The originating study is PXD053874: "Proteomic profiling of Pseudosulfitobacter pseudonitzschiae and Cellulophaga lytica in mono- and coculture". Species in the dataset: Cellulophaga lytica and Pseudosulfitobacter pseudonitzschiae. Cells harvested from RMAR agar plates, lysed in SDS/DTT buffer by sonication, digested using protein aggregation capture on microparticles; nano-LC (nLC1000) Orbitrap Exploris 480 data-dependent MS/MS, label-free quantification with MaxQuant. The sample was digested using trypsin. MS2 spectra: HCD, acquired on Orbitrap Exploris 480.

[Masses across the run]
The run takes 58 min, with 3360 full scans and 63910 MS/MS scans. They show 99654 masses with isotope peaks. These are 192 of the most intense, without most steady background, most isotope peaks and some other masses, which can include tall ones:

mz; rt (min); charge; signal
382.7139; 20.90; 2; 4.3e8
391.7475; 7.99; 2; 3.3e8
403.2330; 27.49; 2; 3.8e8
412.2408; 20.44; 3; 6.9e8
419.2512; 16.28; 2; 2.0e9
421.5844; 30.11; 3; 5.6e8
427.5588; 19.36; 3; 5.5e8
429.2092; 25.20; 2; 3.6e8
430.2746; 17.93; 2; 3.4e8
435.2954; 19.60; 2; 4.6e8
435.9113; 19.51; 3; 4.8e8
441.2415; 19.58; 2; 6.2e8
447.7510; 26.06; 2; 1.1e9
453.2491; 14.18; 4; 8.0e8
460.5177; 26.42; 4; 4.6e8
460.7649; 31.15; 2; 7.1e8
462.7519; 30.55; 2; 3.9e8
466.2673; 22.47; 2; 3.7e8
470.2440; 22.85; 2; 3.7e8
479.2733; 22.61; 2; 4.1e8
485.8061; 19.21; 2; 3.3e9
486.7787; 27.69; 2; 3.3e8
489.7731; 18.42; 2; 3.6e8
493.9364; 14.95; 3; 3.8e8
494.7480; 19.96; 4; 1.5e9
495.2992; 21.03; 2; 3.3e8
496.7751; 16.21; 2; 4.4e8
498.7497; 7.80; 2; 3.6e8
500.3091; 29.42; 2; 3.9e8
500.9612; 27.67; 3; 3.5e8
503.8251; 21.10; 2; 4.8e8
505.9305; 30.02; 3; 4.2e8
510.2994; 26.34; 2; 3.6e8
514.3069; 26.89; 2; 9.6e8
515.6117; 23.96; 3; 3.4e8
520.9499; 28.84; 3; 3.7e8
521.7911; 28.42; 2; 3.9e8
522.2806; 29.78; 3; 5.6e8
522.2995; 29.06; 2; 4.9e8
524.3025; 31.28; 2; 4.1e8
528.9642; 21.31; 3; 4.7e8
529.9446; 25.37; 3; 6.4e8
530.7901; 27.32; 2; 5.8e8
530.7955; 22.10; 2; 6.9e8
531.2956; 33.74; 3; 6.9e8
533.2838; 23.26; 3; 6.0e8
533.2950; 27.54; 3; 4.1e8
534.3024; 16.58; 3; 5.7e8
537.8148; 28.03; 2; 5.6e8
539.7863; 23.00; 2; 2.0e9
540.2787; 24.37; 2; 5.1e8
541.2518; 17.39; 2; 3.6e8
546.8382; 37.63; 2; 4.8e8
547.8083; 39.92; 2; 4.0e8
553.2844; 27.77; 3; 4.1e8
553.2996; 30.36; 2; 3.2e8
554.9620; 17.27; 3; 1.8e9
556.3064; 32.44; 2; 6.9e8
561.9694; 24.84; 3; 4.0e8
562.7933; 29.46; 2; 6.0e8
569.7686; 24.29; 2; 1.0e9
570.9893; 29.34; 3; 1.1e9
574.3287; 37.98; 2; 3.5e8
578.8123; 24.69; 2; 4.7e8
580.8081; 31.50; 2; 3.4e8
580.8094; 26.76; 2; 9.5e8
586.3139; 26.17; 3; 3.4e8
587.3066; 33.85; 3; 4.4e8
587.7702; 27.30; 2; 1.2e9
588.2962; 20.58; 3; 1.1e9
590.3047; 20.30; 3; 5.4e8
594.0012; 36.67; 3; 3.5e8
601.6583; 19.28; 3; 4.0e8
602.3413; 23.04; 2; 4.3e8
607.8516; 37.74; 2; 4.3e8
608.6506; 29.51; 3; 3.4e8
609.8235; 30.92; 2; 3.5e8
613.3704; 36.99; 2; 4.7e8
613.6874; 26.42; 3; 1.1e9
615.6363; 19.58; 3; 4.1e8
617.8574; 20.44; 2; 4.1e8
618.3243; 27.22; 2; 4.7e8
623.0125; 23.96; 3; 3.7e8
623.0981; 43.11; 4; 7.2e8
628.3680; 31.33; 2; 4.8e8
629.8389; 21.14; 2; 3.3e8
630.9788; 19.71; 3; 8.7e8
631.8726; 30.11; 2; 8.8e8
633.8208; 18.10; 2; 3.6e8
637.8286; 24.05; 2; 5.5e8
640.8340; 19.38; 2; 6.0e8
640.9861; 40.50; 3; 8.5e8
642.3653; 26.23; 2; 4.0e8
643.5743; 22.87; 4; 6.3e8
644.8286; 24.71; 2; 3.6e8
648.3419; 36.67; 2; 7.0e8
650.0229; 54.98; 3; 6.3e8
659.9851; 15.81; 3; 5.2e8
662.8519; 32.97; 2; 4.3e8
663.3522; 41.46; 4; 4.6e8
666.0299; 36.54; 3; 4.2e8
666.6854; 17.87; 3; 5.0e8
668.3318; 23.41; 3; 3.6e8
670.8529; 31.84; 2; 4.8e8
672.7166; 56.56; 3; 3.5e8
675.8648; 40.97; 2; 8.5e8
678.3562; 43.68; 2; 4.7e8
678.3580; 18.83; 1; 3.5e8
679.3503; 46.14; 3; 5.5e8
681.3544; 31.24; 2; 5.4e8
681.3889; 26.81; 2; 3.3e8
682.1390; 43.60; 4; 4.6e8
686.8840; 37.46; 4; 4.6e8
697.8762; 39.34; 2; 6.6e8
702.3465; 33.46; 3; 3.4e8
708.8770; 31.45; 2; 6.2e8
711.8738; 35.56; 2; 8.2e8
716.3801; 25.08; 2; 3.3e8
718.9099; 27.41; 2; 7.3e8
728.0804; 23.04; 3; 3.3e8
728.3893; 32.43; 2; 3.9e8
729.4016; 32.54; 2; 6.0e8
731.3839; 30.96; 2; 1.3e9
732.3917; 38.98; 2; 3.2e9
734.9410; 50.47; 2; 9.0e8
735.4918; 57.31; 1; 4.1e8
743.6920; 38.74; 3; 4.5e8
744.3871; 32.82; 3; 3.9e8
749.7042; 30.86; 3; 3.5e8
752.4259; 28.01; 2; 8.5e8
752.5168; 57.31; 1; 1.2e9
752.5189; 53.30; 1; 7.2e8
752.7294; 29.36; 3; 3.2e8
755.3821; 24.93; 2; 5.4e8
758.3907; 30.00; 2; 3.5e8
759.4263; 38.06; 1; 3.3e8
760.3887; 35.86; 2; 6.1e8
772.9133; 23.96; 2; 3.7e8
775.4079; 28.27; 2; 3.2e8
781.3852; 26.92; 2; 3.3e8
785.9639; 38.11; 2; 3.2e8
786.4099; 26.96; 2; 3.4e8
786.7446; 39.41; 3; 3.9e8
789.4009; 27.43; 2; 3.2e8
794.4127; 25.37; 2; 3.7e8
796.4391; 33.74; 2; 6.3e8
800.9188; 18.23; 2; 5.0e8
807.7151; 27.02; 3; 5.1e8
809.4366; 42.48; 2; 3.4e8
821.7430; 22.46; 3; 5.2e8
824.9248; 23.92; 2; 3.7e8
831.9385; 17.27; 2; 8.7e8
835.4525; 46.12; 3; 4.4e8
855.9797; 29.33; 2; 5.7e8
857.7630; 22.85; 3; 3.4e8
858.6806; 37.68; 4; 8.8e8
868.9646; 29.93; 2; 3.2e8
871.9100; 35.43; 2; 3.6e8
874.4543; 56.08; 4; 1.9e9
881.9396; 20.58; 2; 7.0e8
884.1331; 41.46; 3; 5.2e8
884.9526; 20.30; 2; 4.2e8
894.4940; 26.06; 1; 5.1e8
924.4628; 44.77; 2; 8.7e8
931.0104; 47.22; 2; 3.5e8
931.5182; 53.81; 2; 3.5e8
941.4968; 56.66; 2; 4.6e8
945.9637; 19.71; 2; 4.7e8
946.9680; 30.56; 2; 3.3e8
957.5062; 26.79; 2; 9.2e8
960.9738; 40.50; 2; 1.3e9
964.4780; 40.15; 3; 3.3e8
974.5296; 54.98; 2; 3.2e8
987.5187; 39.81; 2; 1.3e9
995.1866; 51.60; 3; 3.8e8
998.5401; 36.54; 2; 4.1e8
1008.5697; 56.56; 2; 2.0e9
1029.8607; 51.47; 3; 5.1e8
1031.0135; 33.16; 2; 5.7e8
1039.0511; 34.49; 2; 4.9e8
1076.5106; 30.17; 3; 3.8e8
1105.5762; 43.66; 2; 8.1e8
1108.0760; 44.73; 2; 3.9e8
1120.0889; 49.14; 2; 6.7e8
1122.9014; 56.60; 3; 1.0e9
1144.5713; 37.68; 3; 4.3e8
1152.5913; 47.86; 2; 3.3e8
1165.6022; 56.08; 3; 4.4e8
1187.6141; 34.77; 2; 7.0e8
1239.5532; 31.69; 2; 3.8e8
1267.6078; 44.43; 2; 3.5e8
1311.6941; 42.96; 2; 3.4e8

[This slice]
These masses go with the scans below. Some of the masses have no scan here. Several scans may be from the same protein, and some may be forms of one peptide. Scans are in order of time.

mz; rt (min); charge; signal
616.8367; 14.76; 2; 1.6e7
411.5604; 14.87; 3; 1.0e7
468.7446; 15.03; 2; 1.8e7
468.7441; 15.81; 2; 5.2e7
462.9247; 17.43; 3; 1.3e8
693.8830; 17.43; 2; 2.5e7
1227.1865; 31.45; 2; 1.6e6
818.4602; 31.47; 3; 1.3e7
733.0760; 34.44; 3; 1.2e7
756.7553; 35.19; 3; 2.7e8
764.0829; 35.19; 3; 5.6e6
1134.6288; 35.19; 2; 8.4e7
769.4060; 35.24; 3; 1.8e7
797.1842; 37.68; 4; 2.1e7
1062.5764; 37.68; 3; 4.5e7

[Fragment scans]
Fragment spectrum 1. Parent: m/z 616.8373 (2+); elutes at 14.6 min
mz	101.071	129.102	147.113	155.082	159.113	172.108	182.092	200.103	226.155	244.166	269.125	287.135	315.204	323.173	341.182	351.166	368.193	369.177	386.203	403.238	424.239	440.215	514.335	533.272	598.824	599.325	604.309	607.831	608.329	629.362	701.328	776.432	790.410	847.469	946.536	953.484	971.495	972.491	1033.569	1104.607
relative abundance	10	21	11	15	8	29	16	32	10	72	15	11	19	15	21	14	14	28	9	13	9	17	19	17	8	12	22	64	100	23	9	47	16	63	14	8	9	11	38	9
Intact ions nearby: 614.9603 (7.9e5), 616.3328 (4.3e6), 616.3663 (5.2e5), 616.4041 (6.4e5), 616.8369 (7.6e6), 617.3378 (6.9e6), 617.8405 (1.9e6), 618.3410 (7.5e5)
Identified fragments:
101.071 a_1
129.102 y_1-H2O
147.113 y_1
172.108 a_2
182.092 b_2-H2O
200.103 b_2
226.155 y_2-H2O
244.166 y_2
269.125 b_3-H2O
287.135 b_3
315.204 y_3
368.193 b_4-H2O
369.177 b_4-NH3
386.203 b_4
424.239 y_8^2+
440.215 b_5-NH3
514.335 y_5
604.309 b_6
607.831 p-H2O^2+
629.362 y_6
701.328 b_7-H2O
776.432 y_7
847.469 y_8
946.536 y_9
971.495 b_10-H2O
972.491 b_10-H2O iso1
1033.569 y_10
1104.607 y_11
Putative peptide: QASVAFDAKAPK (99%)
Source protein: 4Fe-4S ferredoxin iron-sulfur binding domain-containing protein (Celly_1857, F0RCI3)

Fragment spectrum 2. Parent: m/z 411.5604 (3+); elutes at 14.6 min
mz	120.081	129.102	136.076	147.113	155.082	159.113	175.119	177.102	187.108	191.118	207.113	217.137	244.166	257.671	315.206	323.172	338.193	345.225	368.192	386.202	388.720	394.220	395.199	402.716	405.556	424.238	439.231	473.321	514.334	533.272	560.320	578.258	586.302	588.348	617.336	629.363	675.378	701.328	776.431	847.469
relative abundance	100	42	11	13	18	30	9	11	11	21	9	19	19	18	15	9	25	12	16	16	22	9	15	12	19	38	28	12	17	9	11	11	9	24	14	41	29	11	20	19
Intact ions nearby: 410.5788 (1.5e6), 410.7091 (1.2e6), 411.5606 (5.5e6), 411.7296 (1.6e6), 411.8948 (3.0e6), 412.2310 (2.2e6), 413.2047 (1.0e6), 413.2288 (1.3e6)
The same neutral mass as scan 1, in a different charge state and at about the same time. The peaks in common include that scan's y_1, y_2, y_3, y_5, y_6, y_7, y_8 and y_8^2+.
Identified fragments:
120.081 immonium F
129.102 y_1-H2O
147.113 y_1
159.113 internal SV-CO
187.108 internal SV
244.166 y_2
257.671 y_5^2+
315.206 y_3
368.192 b_4-H2O
386.202 b_4
388.720 y_7^2+
405.556 p-H2O^3+
424.238 y_8^2+
439.231 b_5-H2O
514.334 y_5
586.302 b_6-H2O
629.363 y_6
701.328 b_7-H2O
776.431 y_7
847.469 y_8
Putative peptide: QASVAFDAKAPK (99%)
Source protein: 4Fe-4S ferredoxin iron-sulfur binding domain-containing protein (Celly_1857, F0RCI3)

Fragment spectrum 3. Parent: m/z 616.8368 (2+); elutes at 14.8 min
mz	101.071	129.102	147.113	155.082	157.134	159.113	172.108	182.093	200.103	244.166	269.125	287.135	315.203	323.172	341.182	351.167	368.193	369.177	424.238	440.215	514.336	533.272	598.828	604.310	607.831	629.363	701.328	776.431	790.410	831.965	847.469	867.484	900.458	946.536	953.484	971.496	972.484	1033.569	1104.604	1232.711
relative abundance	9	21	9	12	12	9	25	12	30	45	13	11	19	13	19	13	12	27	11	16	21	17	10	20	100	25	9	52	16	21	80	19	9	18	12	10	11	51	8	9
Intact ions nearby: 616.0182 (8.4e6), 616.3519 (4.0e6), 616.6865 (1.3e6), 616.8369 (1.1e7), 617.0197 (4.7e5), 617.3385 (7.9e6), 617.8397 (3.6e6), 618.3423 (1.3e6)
Same neutral mass as scan 2, in a different charge state and at about the same time. Shared peaks include that scan's y_1, y_2, y_3, y_5, y_6, y_7, y_8 and y_8^2+.
Identified fragments:
101.071 a_1
129.102 y_1-H2O
147.113 y_1
172.108 a_2
182.093 b_2-H2O
200.103 b_2
244.166 y_2
269.125 b_3-H2O
287.135 b_3
315.203 y_3
368.193 b_4-H2O
369.177 b_4-NH3
424.238 y_8^2+
440.215 b_5-NH3
514.336 y_5
604.310 b_6
607.831 p-H2O^2+
629.363 y_6
701.328 b_7-H2O
776.431 y_7
847.469 y_8
900.458 b_9-H2O
946.536 y_9
971.496 b_10-H2O
972.484 b_10-NH3
1033.569 y_10
1104.604 y_11
Putative peptide: QASVAFDAKAPK (99%)
Source protein: 4Fe-4S ferredoxin iron-sulfur binding domain-containing protein (Celly_1857, F0RCI3)

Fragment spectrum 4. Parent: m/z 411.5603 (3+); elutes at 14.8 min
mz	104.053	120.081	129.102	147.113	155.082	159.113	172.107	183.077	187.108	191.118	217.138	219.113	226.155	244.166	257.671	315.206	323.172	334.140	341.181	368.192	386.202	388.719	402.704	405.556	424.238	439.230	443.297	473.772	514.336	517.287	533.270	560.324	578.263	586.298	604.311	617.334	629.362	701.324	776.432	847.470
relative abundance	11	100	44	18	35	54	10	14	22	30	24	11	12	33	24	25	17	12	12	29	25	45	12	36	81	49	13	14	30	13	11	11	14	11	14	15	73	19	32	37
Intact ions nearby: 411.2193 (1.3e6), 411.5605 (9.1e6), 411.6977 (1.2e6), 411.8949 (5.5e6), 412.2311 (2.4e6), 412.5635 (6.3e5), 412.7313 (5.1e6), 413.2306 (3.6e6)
The same neutral mass as scan 3, at another charge and at about the same time. Shared peaks include scan 3's y_1, y_2, y_3, y_5, y_6, y_7, y_8 and y_8^2+.
Identified fragments:
120.081 immonium F
129.102 y_1-H2O
147.113 y_1
159.113 internal SV-CO
172.107 a_2
183.077 b_2-NH3
187.108 internal SV
191.118 internal AF-CO
219.113 internal AF
226.155 y_2-H2O
244.166 y_2
257.671 y_5^2+
315.206 y_3
334.140 internal AFD
368.192 b_4-H2O
386.202 b_4
388.719 y_7^2+
405.556 p-H2O^3+
424.238 y_8^2+
439.230 b_5-H2O
443.297 y_4
473.772 y_9^2+
514.336 y_5
517.287 y_10^2+
586.298 b_6-H2O
604.311 b_6
629.362 y_6
701.324 b_7-H2O
776.432 y_7
847.470 y_8
Putative peptide: QASVAFDAKAPK (99%)
Source protein: 4Fe-4S ferredoxin iron-sulfur binding domain-containing protein (Celly_1857, F0RCI3)

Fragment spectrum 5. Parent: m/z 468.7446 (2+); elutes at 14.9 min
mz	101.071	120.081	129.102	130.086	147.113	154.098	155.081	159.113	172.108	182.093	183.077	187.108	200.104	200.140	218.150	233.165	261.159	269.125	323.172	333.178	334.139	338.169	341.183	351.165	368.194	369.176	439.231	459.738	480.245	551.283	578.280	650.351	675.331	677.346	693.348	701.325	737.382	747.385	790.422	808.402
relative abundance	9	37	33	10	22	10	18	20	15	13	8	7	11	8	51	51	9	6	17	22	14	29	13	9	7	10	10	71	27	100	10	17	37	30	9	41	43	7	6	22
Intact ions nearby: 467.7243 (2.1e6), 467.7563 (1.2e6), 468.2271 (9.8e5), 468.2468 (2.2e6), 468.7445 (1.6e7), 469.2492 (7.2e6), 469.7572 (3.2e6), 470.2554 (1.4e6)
Compared with scan 3, this peptide measures about 296.18 Da lighter. The peaks in common include that scan's b_2 and y_1. Moved by the same mass: that scan's y_5 to 218.150 (y_2 here), y_6 to 333.178 (y_3 here), y_7 to 480.245 (y_4 here), y_8 to 551.283 (y_5 here), y_9 to 650.351 (y_6 here).
Identified fragments:
101.071 a_1
120.081 immonium F
129.102 y_1-H2O
130.086 y_1-NH3
147.113 y_1
159.113 internal SV-CO
172.108 a_2
182.093 b_2-H2O
183.077 b_2-NH3
187.108 internal SV
200.104 b_2
200.140 y_2-H2O
218.150 y_2
269.125 b_3-H2O
333.178 y_3
334.139 internal AFD
368.194 b_4-H2O
369.176 b_4-NH3
439.231 b_5-H2O
459.738 p-H2O^2+
480.245 y_4
551.283 y_5
650.351 y_6
701.325 b_7-H2O
737.382 y_7
Putative peptide: QASVAFDAK (99%)
Source protein: 4Fe-4S ferredoxin iron-sulfur binding domain-containing protein (Celly_1857, F0RCI3)

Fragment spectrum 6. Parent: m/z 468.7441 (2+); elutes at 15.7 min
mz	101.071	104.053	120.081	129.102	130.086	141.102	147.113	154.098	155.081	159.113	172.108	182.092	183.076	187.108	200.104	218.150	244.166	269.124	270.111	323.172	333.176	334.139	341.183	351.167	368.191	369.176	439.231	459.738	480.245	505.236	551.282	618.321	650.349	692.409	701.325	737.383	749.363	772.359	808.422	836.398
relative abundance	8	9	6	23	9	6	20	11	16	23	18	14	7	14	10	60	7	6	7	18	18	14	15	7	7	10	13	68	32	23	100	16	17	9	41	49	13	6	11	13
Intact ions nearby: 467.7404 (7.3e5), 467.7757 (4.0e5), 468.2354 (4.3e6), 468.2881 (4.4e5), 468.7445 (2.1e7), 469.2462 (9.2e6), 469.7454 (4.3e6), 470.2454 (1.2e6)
Same precursor as scan 5. Shared peaks include scan 5's b_2, y_1, y_2, y_3, y_4, y_5, y_6 and y_7.
Identified fragments:
101.071 a_1
120.081 immonium F
129.102 y_1-H2O
130.086 y_1-NH3
147.113 y_1
172.108 a_2
182.092 b_2-H2O
183.076 b_2-NH3
200.104 b_2
218.150 y_2
269.124 b_3-H2O
270.111 b_3-NH3
333.176 y_3
334.139 internal AFD
368.191 b_4-H2O
369.176 b_4-NH3
439.231 b_5-H2O
459.738 p-H2O^2+
480.245 y_4
551.282 y_5
650.349 y_6
701.325 b_7-H2O
737.383 y_7
772.359 b_8-H2O
808.422 y_8
Putative peptide: QASVAFDAK (99%)
Source protein: 4Fe-4S ferredoxin iron-sulfur binding domain-containing protein (Celly_1857, F0RCI3)
Probably co-isolated: VSMLSGGER/2 at m/z 468.23, with b_2 187.108, y_5 505.236, y_6 618.321, y_7 749.363, y_8 836.398

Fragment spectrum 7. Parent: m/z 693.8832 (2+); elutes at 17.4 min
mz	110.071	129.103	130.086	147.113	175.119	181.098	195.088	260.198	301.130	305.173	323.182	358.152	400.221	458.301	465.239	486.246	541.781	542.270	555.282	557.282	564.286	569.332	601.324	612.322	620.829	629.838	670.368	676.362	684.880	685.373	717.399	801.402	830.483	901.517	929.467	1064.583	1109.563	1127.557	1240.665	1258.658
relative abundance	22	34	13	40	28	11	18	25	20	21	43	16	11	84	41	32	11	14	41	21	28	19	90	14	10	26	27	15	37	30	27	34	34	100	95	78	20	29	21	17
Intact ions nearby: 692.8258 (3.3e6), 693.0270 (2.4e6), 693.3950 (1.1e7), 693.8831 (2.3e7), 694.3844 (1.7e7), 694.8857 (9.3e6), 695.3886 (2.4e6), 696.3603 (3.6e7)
Identified fragments:
110.071 immonium H
129.103 y_1-H2O
130.086 y_1-NH3
147.113 y_1
195.088 internal GH
260.198 y_2
301.130 internal HY
305.173 b_3-H2O
323.182 b_3
358.152 internal GHY
458.301 y_4
465.239 b_8^2+
486.246 b_4
555.282 b_10-H2O^2+
557.282 b_5
564.286 b_10^2+
569.332 y_5-NH3
601.324 y_10^2+
612.322 b_11-NH3^2+
620.829 b_11^2+
629.838 y_11^2+
670.368 b_6
684.880 p-H2O^2+
685.373 p-NH3^2+
717.399 y_6
801.402 b_7
830.483 y_7
901.517 y_8
929.467 b_8
1064.583 y_9
1109.563 b_10-H2O
1127.557 b_10
1240.665 b_11
1258.658 y_11
Putative peptide: KGHYALMQPTIK (99%)
Source protein: 4Fe-4S ferredoxin iron-sulfur binding domain-containing protein (Celly_1857, F0RCI3)

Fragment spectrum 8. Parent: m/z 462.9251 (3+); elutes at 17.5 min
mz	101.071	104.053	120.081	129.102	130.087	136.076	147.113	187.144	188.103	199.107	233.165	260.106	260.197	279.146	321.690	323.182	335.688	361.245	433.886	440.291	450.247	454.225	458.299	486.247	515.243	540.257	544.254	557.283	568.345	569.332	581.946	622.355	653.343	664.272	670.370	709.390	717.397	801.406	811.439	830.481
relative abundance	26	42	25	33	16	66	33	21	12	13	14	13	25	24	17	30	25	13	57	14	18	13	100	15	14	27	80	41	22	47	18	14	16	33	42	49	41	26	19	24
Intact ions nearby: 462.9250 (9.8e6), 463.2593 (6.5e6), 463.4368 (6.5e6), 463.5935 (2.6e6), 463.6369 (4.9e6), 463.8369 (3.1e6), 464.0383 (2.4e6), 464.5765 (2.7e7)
Same neutral mass as scan 7, in a different charge state and at about the same time. Recurring here: that scan's b_5, b_6, b_7, y_1, y_2, y_4, y_6 and y_7.
Identified fragments:
101.071 immonium Q
104.053 immonium M
129.102 y_1-H2O
130.087 y_1-NH3
136.076 immonium Y
147.113 y_1
199.107 internal PT
260.106 internal MQ
260.197 y_2
279.146 b_5^2+
323.182 b_3
335.688 b_6^2+
361.245 y_3
440.291 y_4-H2O
458.299 y_4
486.247 b_4
540.257 b_5-NH3
557.283 b_5
568.345 y_5-H2O
569.332 y_5-NH3
653.343 b_6-NH3
670.370 b_6
717.397 y_6
801.406 b_7
830.481 y_7
Putative peptide: KGHYALMQPTIK (99%)
Source protein: 4Fe-4S ferredoxin iron-sulfur binding domain-containing protein (Celly_1857, F0RCI3)

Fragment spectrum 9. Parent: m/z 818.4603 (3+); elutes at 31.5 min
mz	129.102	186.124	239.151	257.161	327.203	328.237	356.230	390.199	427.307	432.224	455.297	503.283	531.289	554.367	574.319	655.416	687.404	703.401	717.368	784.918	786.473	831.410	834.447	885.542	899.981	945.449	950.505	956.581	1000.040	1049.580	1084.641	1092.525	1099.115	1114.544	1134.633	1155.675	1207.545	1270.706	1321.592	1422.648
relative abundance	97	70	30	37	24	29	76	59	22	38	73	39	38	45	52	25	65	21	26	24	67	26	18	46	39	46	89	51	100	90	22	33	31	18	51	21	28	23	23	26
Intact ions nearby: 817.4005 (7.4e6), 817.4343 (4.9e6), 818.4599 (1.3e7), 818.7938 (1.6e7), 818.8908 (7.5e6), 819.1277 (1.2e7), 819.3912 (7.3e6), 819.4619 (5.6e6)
Identified fragments:
129.102 y_1-H2O
186.124 b_2
239.151 b_3-H2O
257.161 b_3
328.237 a_4
356.230 b_4
390.199 y_3
427.307 a_5
455.297 b_5
503.283 y_4
554.367 b_6
574.319 y_5
655.416 b_7
687.404 y_6
784.918 b_16^2+
786.473 y_7
834.447 b_17^2+
885.542 y_8
899.981 y_17^2+
950.505 y_18^2+
956.581 y_9
1000.040 y_19^2+
1049.580 y_20^2+
1084.641 y_10
1099.115 y_21^2+
1134.633 y_22^2+
1155.675 y_11
1270.706 y_12
Putative peptide: GKAVVVTGLDDKDAQAVVLAINEK (99%)
Source protein: 4Fe-4S ferredoxin iron-sulfur binding domain-containing protein (Celly_1857, F0RCI3)

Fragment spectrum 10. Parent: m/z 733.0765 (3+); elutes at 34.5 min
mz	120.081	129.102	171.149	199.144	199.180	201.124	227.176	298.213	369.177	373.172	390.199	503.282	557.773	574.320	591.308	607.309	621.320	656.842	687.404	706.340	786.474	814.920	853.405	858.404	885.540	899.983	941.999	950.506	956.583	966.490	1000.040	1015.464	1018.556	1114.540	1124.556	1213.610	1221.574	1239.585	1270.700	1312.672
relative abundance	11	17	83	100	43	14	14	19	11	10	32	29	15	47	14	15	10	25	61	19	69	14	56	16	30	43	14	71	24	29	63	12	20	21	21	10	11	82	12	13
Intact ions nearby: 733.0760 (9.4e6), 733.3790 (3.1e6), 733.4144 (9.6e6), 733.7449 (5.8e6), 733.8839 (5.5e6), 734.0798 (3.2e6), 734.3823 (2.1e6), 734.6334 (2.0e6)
Against scan 9, the neutral mass is about 256.15 Da lighter. The peaks in common include scan 9's y_6, y_7, y_8, y_9, y_12, y_17^2+, y_18^2+ and y_19^2+. Moved by the same mass, divided by the ion's charge: that scan's b_5 to 199.144 (b_2 here), b_6 to 298.213 (b_3 here), b_16^2+ to 656.842 (b_13^2+ here).
Identified fragments:
129.102 y_1-H2O
171.149 a_2
199.144 b_2
201.124 internal VT
298.213 b_3
373.172 y_3-NH3
390.199 y_3
503.282 y_4
574.320 y_5
621.320 b_12^2+
656.842 b_13^2+
687.404 y_6
786.474 y_7
885.540 y_8
899.983 y_17^2+
941.999 y_18-NH3^2+
950.506 y_18^2+
956.583 y_9
1000.040 y_19^2+
1270.700 y_12
1312.672 b_13
Putative peptide: VVVTGLDDKDAQAVVLAINEK (99%)
Source protein: 4Fe-4S ferredoxin iron-sulfur binding domain-containing protein (Celly_1857, F0RCI3)

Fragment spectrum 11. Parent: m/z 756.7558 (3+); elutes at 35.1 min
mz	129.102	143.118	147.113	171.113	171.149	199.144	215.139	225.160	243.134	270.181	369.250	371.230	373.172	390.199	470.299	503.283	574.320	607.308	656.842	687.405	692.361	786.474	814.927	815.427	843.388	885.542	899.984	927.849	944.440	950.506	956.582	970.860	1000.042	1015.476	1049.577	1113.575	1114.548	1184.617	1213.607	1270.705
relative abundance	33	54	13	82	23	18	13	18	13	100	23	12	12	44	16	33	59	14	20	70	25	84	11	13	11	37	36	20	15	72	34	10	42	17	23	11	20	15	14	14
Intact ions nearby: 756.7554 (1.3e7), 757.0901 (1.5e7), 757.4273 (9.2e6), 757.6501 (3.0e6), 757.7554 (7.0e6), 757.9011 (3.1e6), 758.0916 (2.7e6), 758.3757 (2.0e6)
Compared with scan 10, this peptide measures about 71.04 Da heavier. The peaks in common include scan 10's y_6, y_7, y_8, y_9, y_12, y_17^2+, y_18^2+ and y_19^2+. Moved by the same mass, divided by the ion's charge: scan 10's b_2 to 270.181 (b_3 here), b_3 to 369.250 (b_4 here), b_12^2+ to 656.842 (b_13^2+ here), b_13^2+ to 692.361 (b_14^2+ here).
Identified fragments:
129.102 y_1-H2O
143.118 a_2
147.113 y_1
171.113 b_2
171.149 internal VV-CO
199.144 internal VV
270.181 b_3
369.250 b_4
371.230 internal VTGL
373.172 y_3-NH3
390.199 y_3
470.299 b_5
503.283 y_4
574.320 y_5
656.842 b_13^2+
687.405 y_6
692.361 b_14^2+
786.474 y_7
814.927 y_15^2+
815.427 y_15^2+ iso1
885.542 y_8
899.984 y_17^2+
950.506 y_18^2+
956.582 y_9
1000.042 y_19^2+
1049.577 y_20^2+
1113.575 b_11
1184.617 b_12
1270.705 y_12
Putative peptide: AVVVTGLDDKDAQAVVLAINEK (99%)
Source protein: 4Fe-4S ferredoxin iron-sulfur binding domain-containing protein (Celly_1857, F0RCI3)

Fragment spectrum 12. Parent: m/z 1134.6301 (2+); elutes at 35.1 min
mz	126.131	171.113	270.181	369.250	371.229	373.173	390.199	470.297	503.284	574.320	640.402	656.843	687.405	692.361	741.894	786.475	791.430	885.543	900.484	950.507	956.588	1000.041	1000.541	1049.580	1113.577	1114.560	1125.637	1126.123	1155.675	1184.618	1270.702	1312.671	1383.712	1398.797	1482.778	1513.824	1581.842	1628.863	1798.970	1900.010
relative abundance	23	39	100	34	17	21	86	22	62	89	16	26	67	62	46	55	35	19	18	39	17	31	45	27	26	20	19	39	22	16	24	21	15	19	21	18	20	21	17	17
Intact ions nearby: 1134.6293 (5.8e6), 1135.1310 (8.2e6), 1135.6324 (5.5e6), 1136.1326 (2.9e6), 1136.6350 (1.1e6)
The same neutral mass as scan 11, in a different charge state and at about the same time. Recurring here: scan 11's y_5, y_6, y_7, y_8, y_12, y_18^2+, y_19^2+ and y_20^2+.
Identified fragments:
171.113 b_2
270.181 b_3
369.250 b_4
371.229 internal VTGL
373.173 y_3-NH3
390.199 y_3
470.297 b_5
503.284 y_4
574.320 y_5
640.402 b_7
656.843 b_13^2+
687.405 y_6
692.361 b_14^2+
741.894 b_15^2+
786.475 y_7
791.430 b_16^2+
885.543 y_8
950.507 y_18^2+
1000.041 y_19^2+
1000.541 y_19^2+ iso1
1049.580 y_20^2+
1113.577 b_11
1126.123 p-NH3^2+
1155.675 y_11
1184.618 b_12
1270.702 y_12
1312.671 b_13
1383.712 b_14
1398.797 y_13
1482.778 b_15
1513.824 y_14
1581.842 b_16
1628.863 y_15
1798.970 y_17
1900.010 y_18
Putative peptide: AVVVTGLDDKDAQAVVLAINEK (99%)
Source protein: 4Fe-4S ferredoxin iron-sulfur binding domain-containing protein (Celly_1857, F0RCI3)

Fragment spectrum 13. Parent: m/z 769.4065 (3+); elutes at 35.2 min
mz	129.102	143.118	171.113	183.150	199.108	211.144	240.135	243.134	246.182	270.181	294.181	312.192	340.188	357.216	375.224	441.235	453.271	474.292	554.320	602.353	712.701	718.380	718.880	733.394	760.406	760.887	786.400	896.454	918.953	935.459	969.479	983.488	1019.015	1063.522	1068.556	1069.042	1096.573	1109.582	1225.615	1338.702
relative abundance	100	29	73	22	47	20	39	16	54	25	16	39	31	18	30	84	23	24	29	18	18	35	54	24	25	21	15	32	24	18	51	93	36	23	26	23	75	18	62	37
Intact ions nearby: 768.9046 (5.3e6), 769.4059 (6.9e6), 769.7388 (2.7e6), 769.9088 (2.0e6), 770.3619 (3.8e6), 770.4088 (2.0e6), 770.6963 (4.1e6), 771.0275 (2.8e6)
Identified fragments:
129.102 y_1-H2O
143.118 a_2
171.113 b_2
270.181 b_3
357.216 internal VVTG
712.701 y_20^3+
718.880 y_13^2+
918.953 y_17^2+
969.479 y_18^2+
1019.015 y_19^2+
1068.556 y_20^2+
1109.582 y_21-NH3^2+
Putative peptide: AVVVTGLDDKDAQAVVLAINEK and a potassium ion in place of a proton (+37.956 Da), position not fixed by the fragments (40%) or other (60%)
Source protein: 4Fe-4S ferredoxin iron-sulfur binding domain-containing protein (Celly_1857, F0RCI3), if the peptide is right

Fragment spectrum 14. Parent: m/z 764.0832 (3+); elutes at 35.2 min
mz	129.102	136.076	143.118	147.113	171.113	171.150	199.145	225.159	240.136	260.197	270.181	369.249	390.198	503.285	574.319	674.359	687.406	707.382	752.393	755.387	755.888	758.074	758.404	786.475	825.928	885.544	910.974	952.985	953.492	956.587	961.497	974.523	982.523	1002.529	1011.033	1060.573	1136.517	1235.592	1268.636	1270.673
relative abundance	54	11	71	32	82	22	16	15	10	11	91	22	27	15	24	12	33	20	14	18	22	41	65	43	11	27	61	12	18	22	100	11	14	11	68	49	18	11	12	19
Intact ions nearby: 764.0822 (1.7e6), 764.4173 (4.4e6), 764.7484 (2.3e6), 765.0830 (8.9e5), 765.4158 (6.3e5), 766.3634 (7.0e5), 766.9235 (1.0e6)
Against scan 12, this peptide measures about 21.98 Da heavier. Shared peaks include that scan's b_3, b_4, y_3, y_4, y_5, y_6, y_7 and y_8. Moved by the same mass, divided by the ion's charge: scan 12's y_18^2+ to 961.497, y_19^2+ to 1011.033, y_20^2+ to 1060.573.
Identified fragments:
129.102 y_1-H2O
143.118 a_2
147.113 y_1
171.113 b_2
171.150 internal VV-CO
199.145 internal VV
270.181 b_3
369.249 b_4
390.198 y_3
503.285 y_4
574.319 y_5
674.359 y_19^3+
687.406 y_6
707.382 y_20^3+
758.074 p-H2O^3+
758.404 p-NH3^3+
786.475 y_7
825.928 y_15^2+
885.544 y_8
910.974 y_17^2+
952.985 y_18-NH3^2+
953.492 y_18-NH3^2+ iso1
956.587 y_9
961.497 y_18^2+
1002.529 y_19-NH3^2+
1011.033 y_19^2+
1060.573 y_20^2+
Putative peptide: AVVVTGLDDKDAQAVVLAINEK with a sodium ion in place of a proton (+21.982 Da); the site is not settled (90%)
Source protein: 4Fe-4S ferredoxin iron-sulfur binding domain-containing protein (Celly_1857, F0RCI3)

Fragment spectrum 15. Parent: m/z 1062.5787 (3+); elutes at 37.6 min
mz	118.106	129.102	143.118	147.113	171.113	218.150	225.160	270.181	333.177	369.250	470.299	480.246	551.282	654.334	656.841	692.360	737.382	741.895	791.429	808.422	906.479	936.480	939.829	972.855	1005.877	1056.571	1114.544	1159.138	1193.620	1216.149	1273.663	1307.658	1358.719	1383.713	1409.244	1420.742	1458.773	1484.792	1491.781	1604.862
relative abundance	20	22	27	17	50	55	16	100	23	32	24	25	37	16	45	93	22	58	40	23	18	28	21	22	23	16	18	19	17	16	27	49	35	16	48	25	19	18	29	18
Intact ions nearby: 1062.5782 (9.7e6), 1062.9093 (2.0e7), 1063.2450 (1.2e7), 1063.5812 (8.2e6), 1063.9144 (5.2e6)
Compared with scan 12, this peptide measures about 917.47 Da heavier. Shared peaks include scan 12's b_3, b_4, b_5, b_13^2+, b_14, b_14^2+, b_15^2+ and b_16^2+. Moved by the same mass, divided by the ion's charge: scan 12's y_3 to 1307.658 (y_12 here), y_4 to 1420.742 (y_13 here), y_5 to 1491.781 (y_14 here), y_6 to 1604.862 (y_15 here), y_18^2+ to 1409.244 (y_27^2+ here).
Identified fragments:
129.102 y_1-H2O
143.118 a_2
147.113 y_1
171.113 b_2
218.150 y_2
270.181 b_3
333.177 y_3
369.250 b_4
470.299 b_5
480.246 y_4
551.282 y_5
654.334 y_12^2+
656.841 b_13^2+
692.360 b_14^2+
737.382 y_7
741.895 b_15^2+
791.429 b_16^2+
808.422 y_8
936.480 y_9
972.855 y_28^3+
1005.877 y_29^3+
1056.571 p-H2O^3+
1193.620 y_11
1216.149 y_23^2+
1273.663 y_24^2+
1307.658 y_12
1358.719 y_26^2+
1383.713 b_14
1409.244 y_27^2+
1420.742 y_13
1458.773 y_28^2+
1484.792 b_29^2+
1491.781 y_14
1604.862 y_15
Putative peptide: AVVVTGLDDKDAQAVVLAINEKQASVAFDAK (99%)
Source protein: 4Fe-4S ferredoxin iron-sulfur binding domain-containing protein (Celly_1857, F0RCI3)

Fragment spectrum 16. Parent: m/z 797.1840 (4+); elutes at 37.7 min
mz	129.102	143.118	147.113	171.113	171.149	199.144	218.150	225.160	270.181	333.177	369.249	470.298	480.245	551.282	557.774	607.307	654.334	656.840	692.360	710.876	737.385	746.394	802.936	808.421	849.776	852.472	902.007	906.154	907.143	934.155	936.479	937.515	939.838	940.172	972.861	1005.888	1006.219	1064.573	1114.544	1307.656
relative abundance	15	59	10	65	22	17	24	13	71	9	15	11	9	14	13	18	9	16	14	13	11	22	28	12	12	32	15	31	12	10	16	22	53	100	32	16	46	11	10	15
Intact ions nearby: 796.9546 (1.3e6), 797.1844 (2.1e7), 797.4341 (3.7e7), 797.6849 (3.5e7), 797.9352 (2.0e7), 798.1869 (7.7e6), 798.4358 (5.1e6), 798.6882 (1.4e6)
Same neutral mass as scan 15, in a different charge state and at about the same time. Shared peaks include scan 15's y_3, y_4, y_5, y_7, y_8, y_9, y_12 and y_12^2+.
Identified fragments:
129.102 y_1-H2O
143.118 a_2
147.113 y_1
171.113 b_2
171.149 internal VV-CO
199.144 internal VV
218.150 y_2
270.181 b_3
333.177 y_3
369.249 b_4
470.298 b_5
480.245 y_4
551.282 y_5
654.334 y_12^2+
656.840 b_13^2+
692.360 b_14^2+
710.876 y_13^2+
737.385 y_7
746.394 y_14^2+
802.936 y_15^2+
808.421 y_8
852.472 y_16^2+
902.007 y_17^2+
936.479 y_9
1064.573 y_10
1307.656 y_12
Putative peptide: AVVVTGLDDKDAQAVVLAINEKQASVAFDAK (99%)
Source protein: 4Fe-4S ferredoxin iron-sulfur binding domain-containing protein (Celly_1857, F0RCI3)

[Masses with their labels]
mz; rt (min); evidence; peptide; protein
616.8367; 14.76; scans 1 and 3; QASVAFDAKAPK; 4Fe-4S ferredoxin iron-sulfur binding domain-containing protein (F0RCI3)
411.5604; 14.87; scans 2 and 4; QASVAFDAKAPK; 4Fe-4S ferredoxin iron-sulfur binding domain-containing protein (F0RCI3)
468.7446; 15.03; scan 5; QASVAFDAK; 4Fe-4S ferredoxin iron-sulfur binding domain-containing protein (F0RCI3)
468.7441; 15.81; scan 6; QASVAFDAK; 4Fe-4S ferredoxin iron-sulfur binding domain-containing protein (F0RCI3)
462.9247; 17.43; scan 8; KGHYALMQPTIK; 4Fe-4S ferredoxin iron-sulfur binding domain-containing protein (F0RCI3)
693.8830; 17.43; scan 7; KGHYALMQPTIK; 4Fe-4S ferredoxin iron-sulfur binding domain-containing protein (F0RCI3)
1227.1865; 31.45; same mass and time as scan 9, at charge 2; GKAVVVTGLDDKDAQAVVLAINEK; 4Fe-4S ferredoxin iron-sulfur binding domain-containing protein (F0RCI3)
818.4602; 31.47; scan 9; GKAVVVTGLDDKDAQAVVLAINEK; 4Fe-4S ferredoxin iron-sulfur binding domain-containing protein (F0RCI3)
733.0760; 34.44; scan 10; VVVTGLDDKDAQAVVLAINEK; 4Fe-4S ferredoxin iron-sulfur binding domain-containing protein (F0RCI3)
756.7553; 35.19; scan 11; AVVVTGLDDKDAQAVVLAINEK; 4Fe-4S ferredoxin iron-sulfur binding domain-containing protein (F0RCI3)
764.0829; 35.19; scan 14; AVVVTGLDDKDAQAVVLAINEK and a sodium ion in place of a proton (+21.982 Da), position not fixed by the fragments; 4Fe-4S ferredoxin iron-sulfur binding domain-containing protein (F0RCI3)
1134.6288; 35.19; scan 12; AVVVTGLDDKDAQAVVLAINEK; 4Fe-4S ferredoxin iron-sulfur binding domain-containing protein (F0RCI3)
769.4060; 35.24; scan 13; AVVVTGLDDKDAQAVVLAINEK and a potassium ion in place of a proton (+37.956 Da), position not fixed by the fragments (only a guess); 4Fe-4S ferredoxin iron-sulfur binding domain-containing protein (F0RCI3), if the peptide is right
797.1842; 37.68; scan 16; AVVVTGLDDKDAQAVVLAINEKQASVAFDAK; 4Fe-4S ferredoxin iron-sulfur binding domain-containing protein (F0RCI3)
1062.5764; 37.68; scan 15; AVVVTGLDDKDAQAVVLAINEKQASVAFDAK; 4Fe-4S ferredoxin iron-sulfur binding domain-containing protein (F0RCI3)

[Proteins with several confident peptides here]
- Scans 1, 2, 3, 4, 5, 6, 7, 8, 9, 10, 11, 12, 14, 15 and 16: 7 peptides of 4Fe-4S ferredoxin iron-sulfur binding domain-containing protein (Celly_1857, F0RCI3). These scans cover residues 346-381 and 467-478 of its 1041 residues. Scan 13 may belong here too.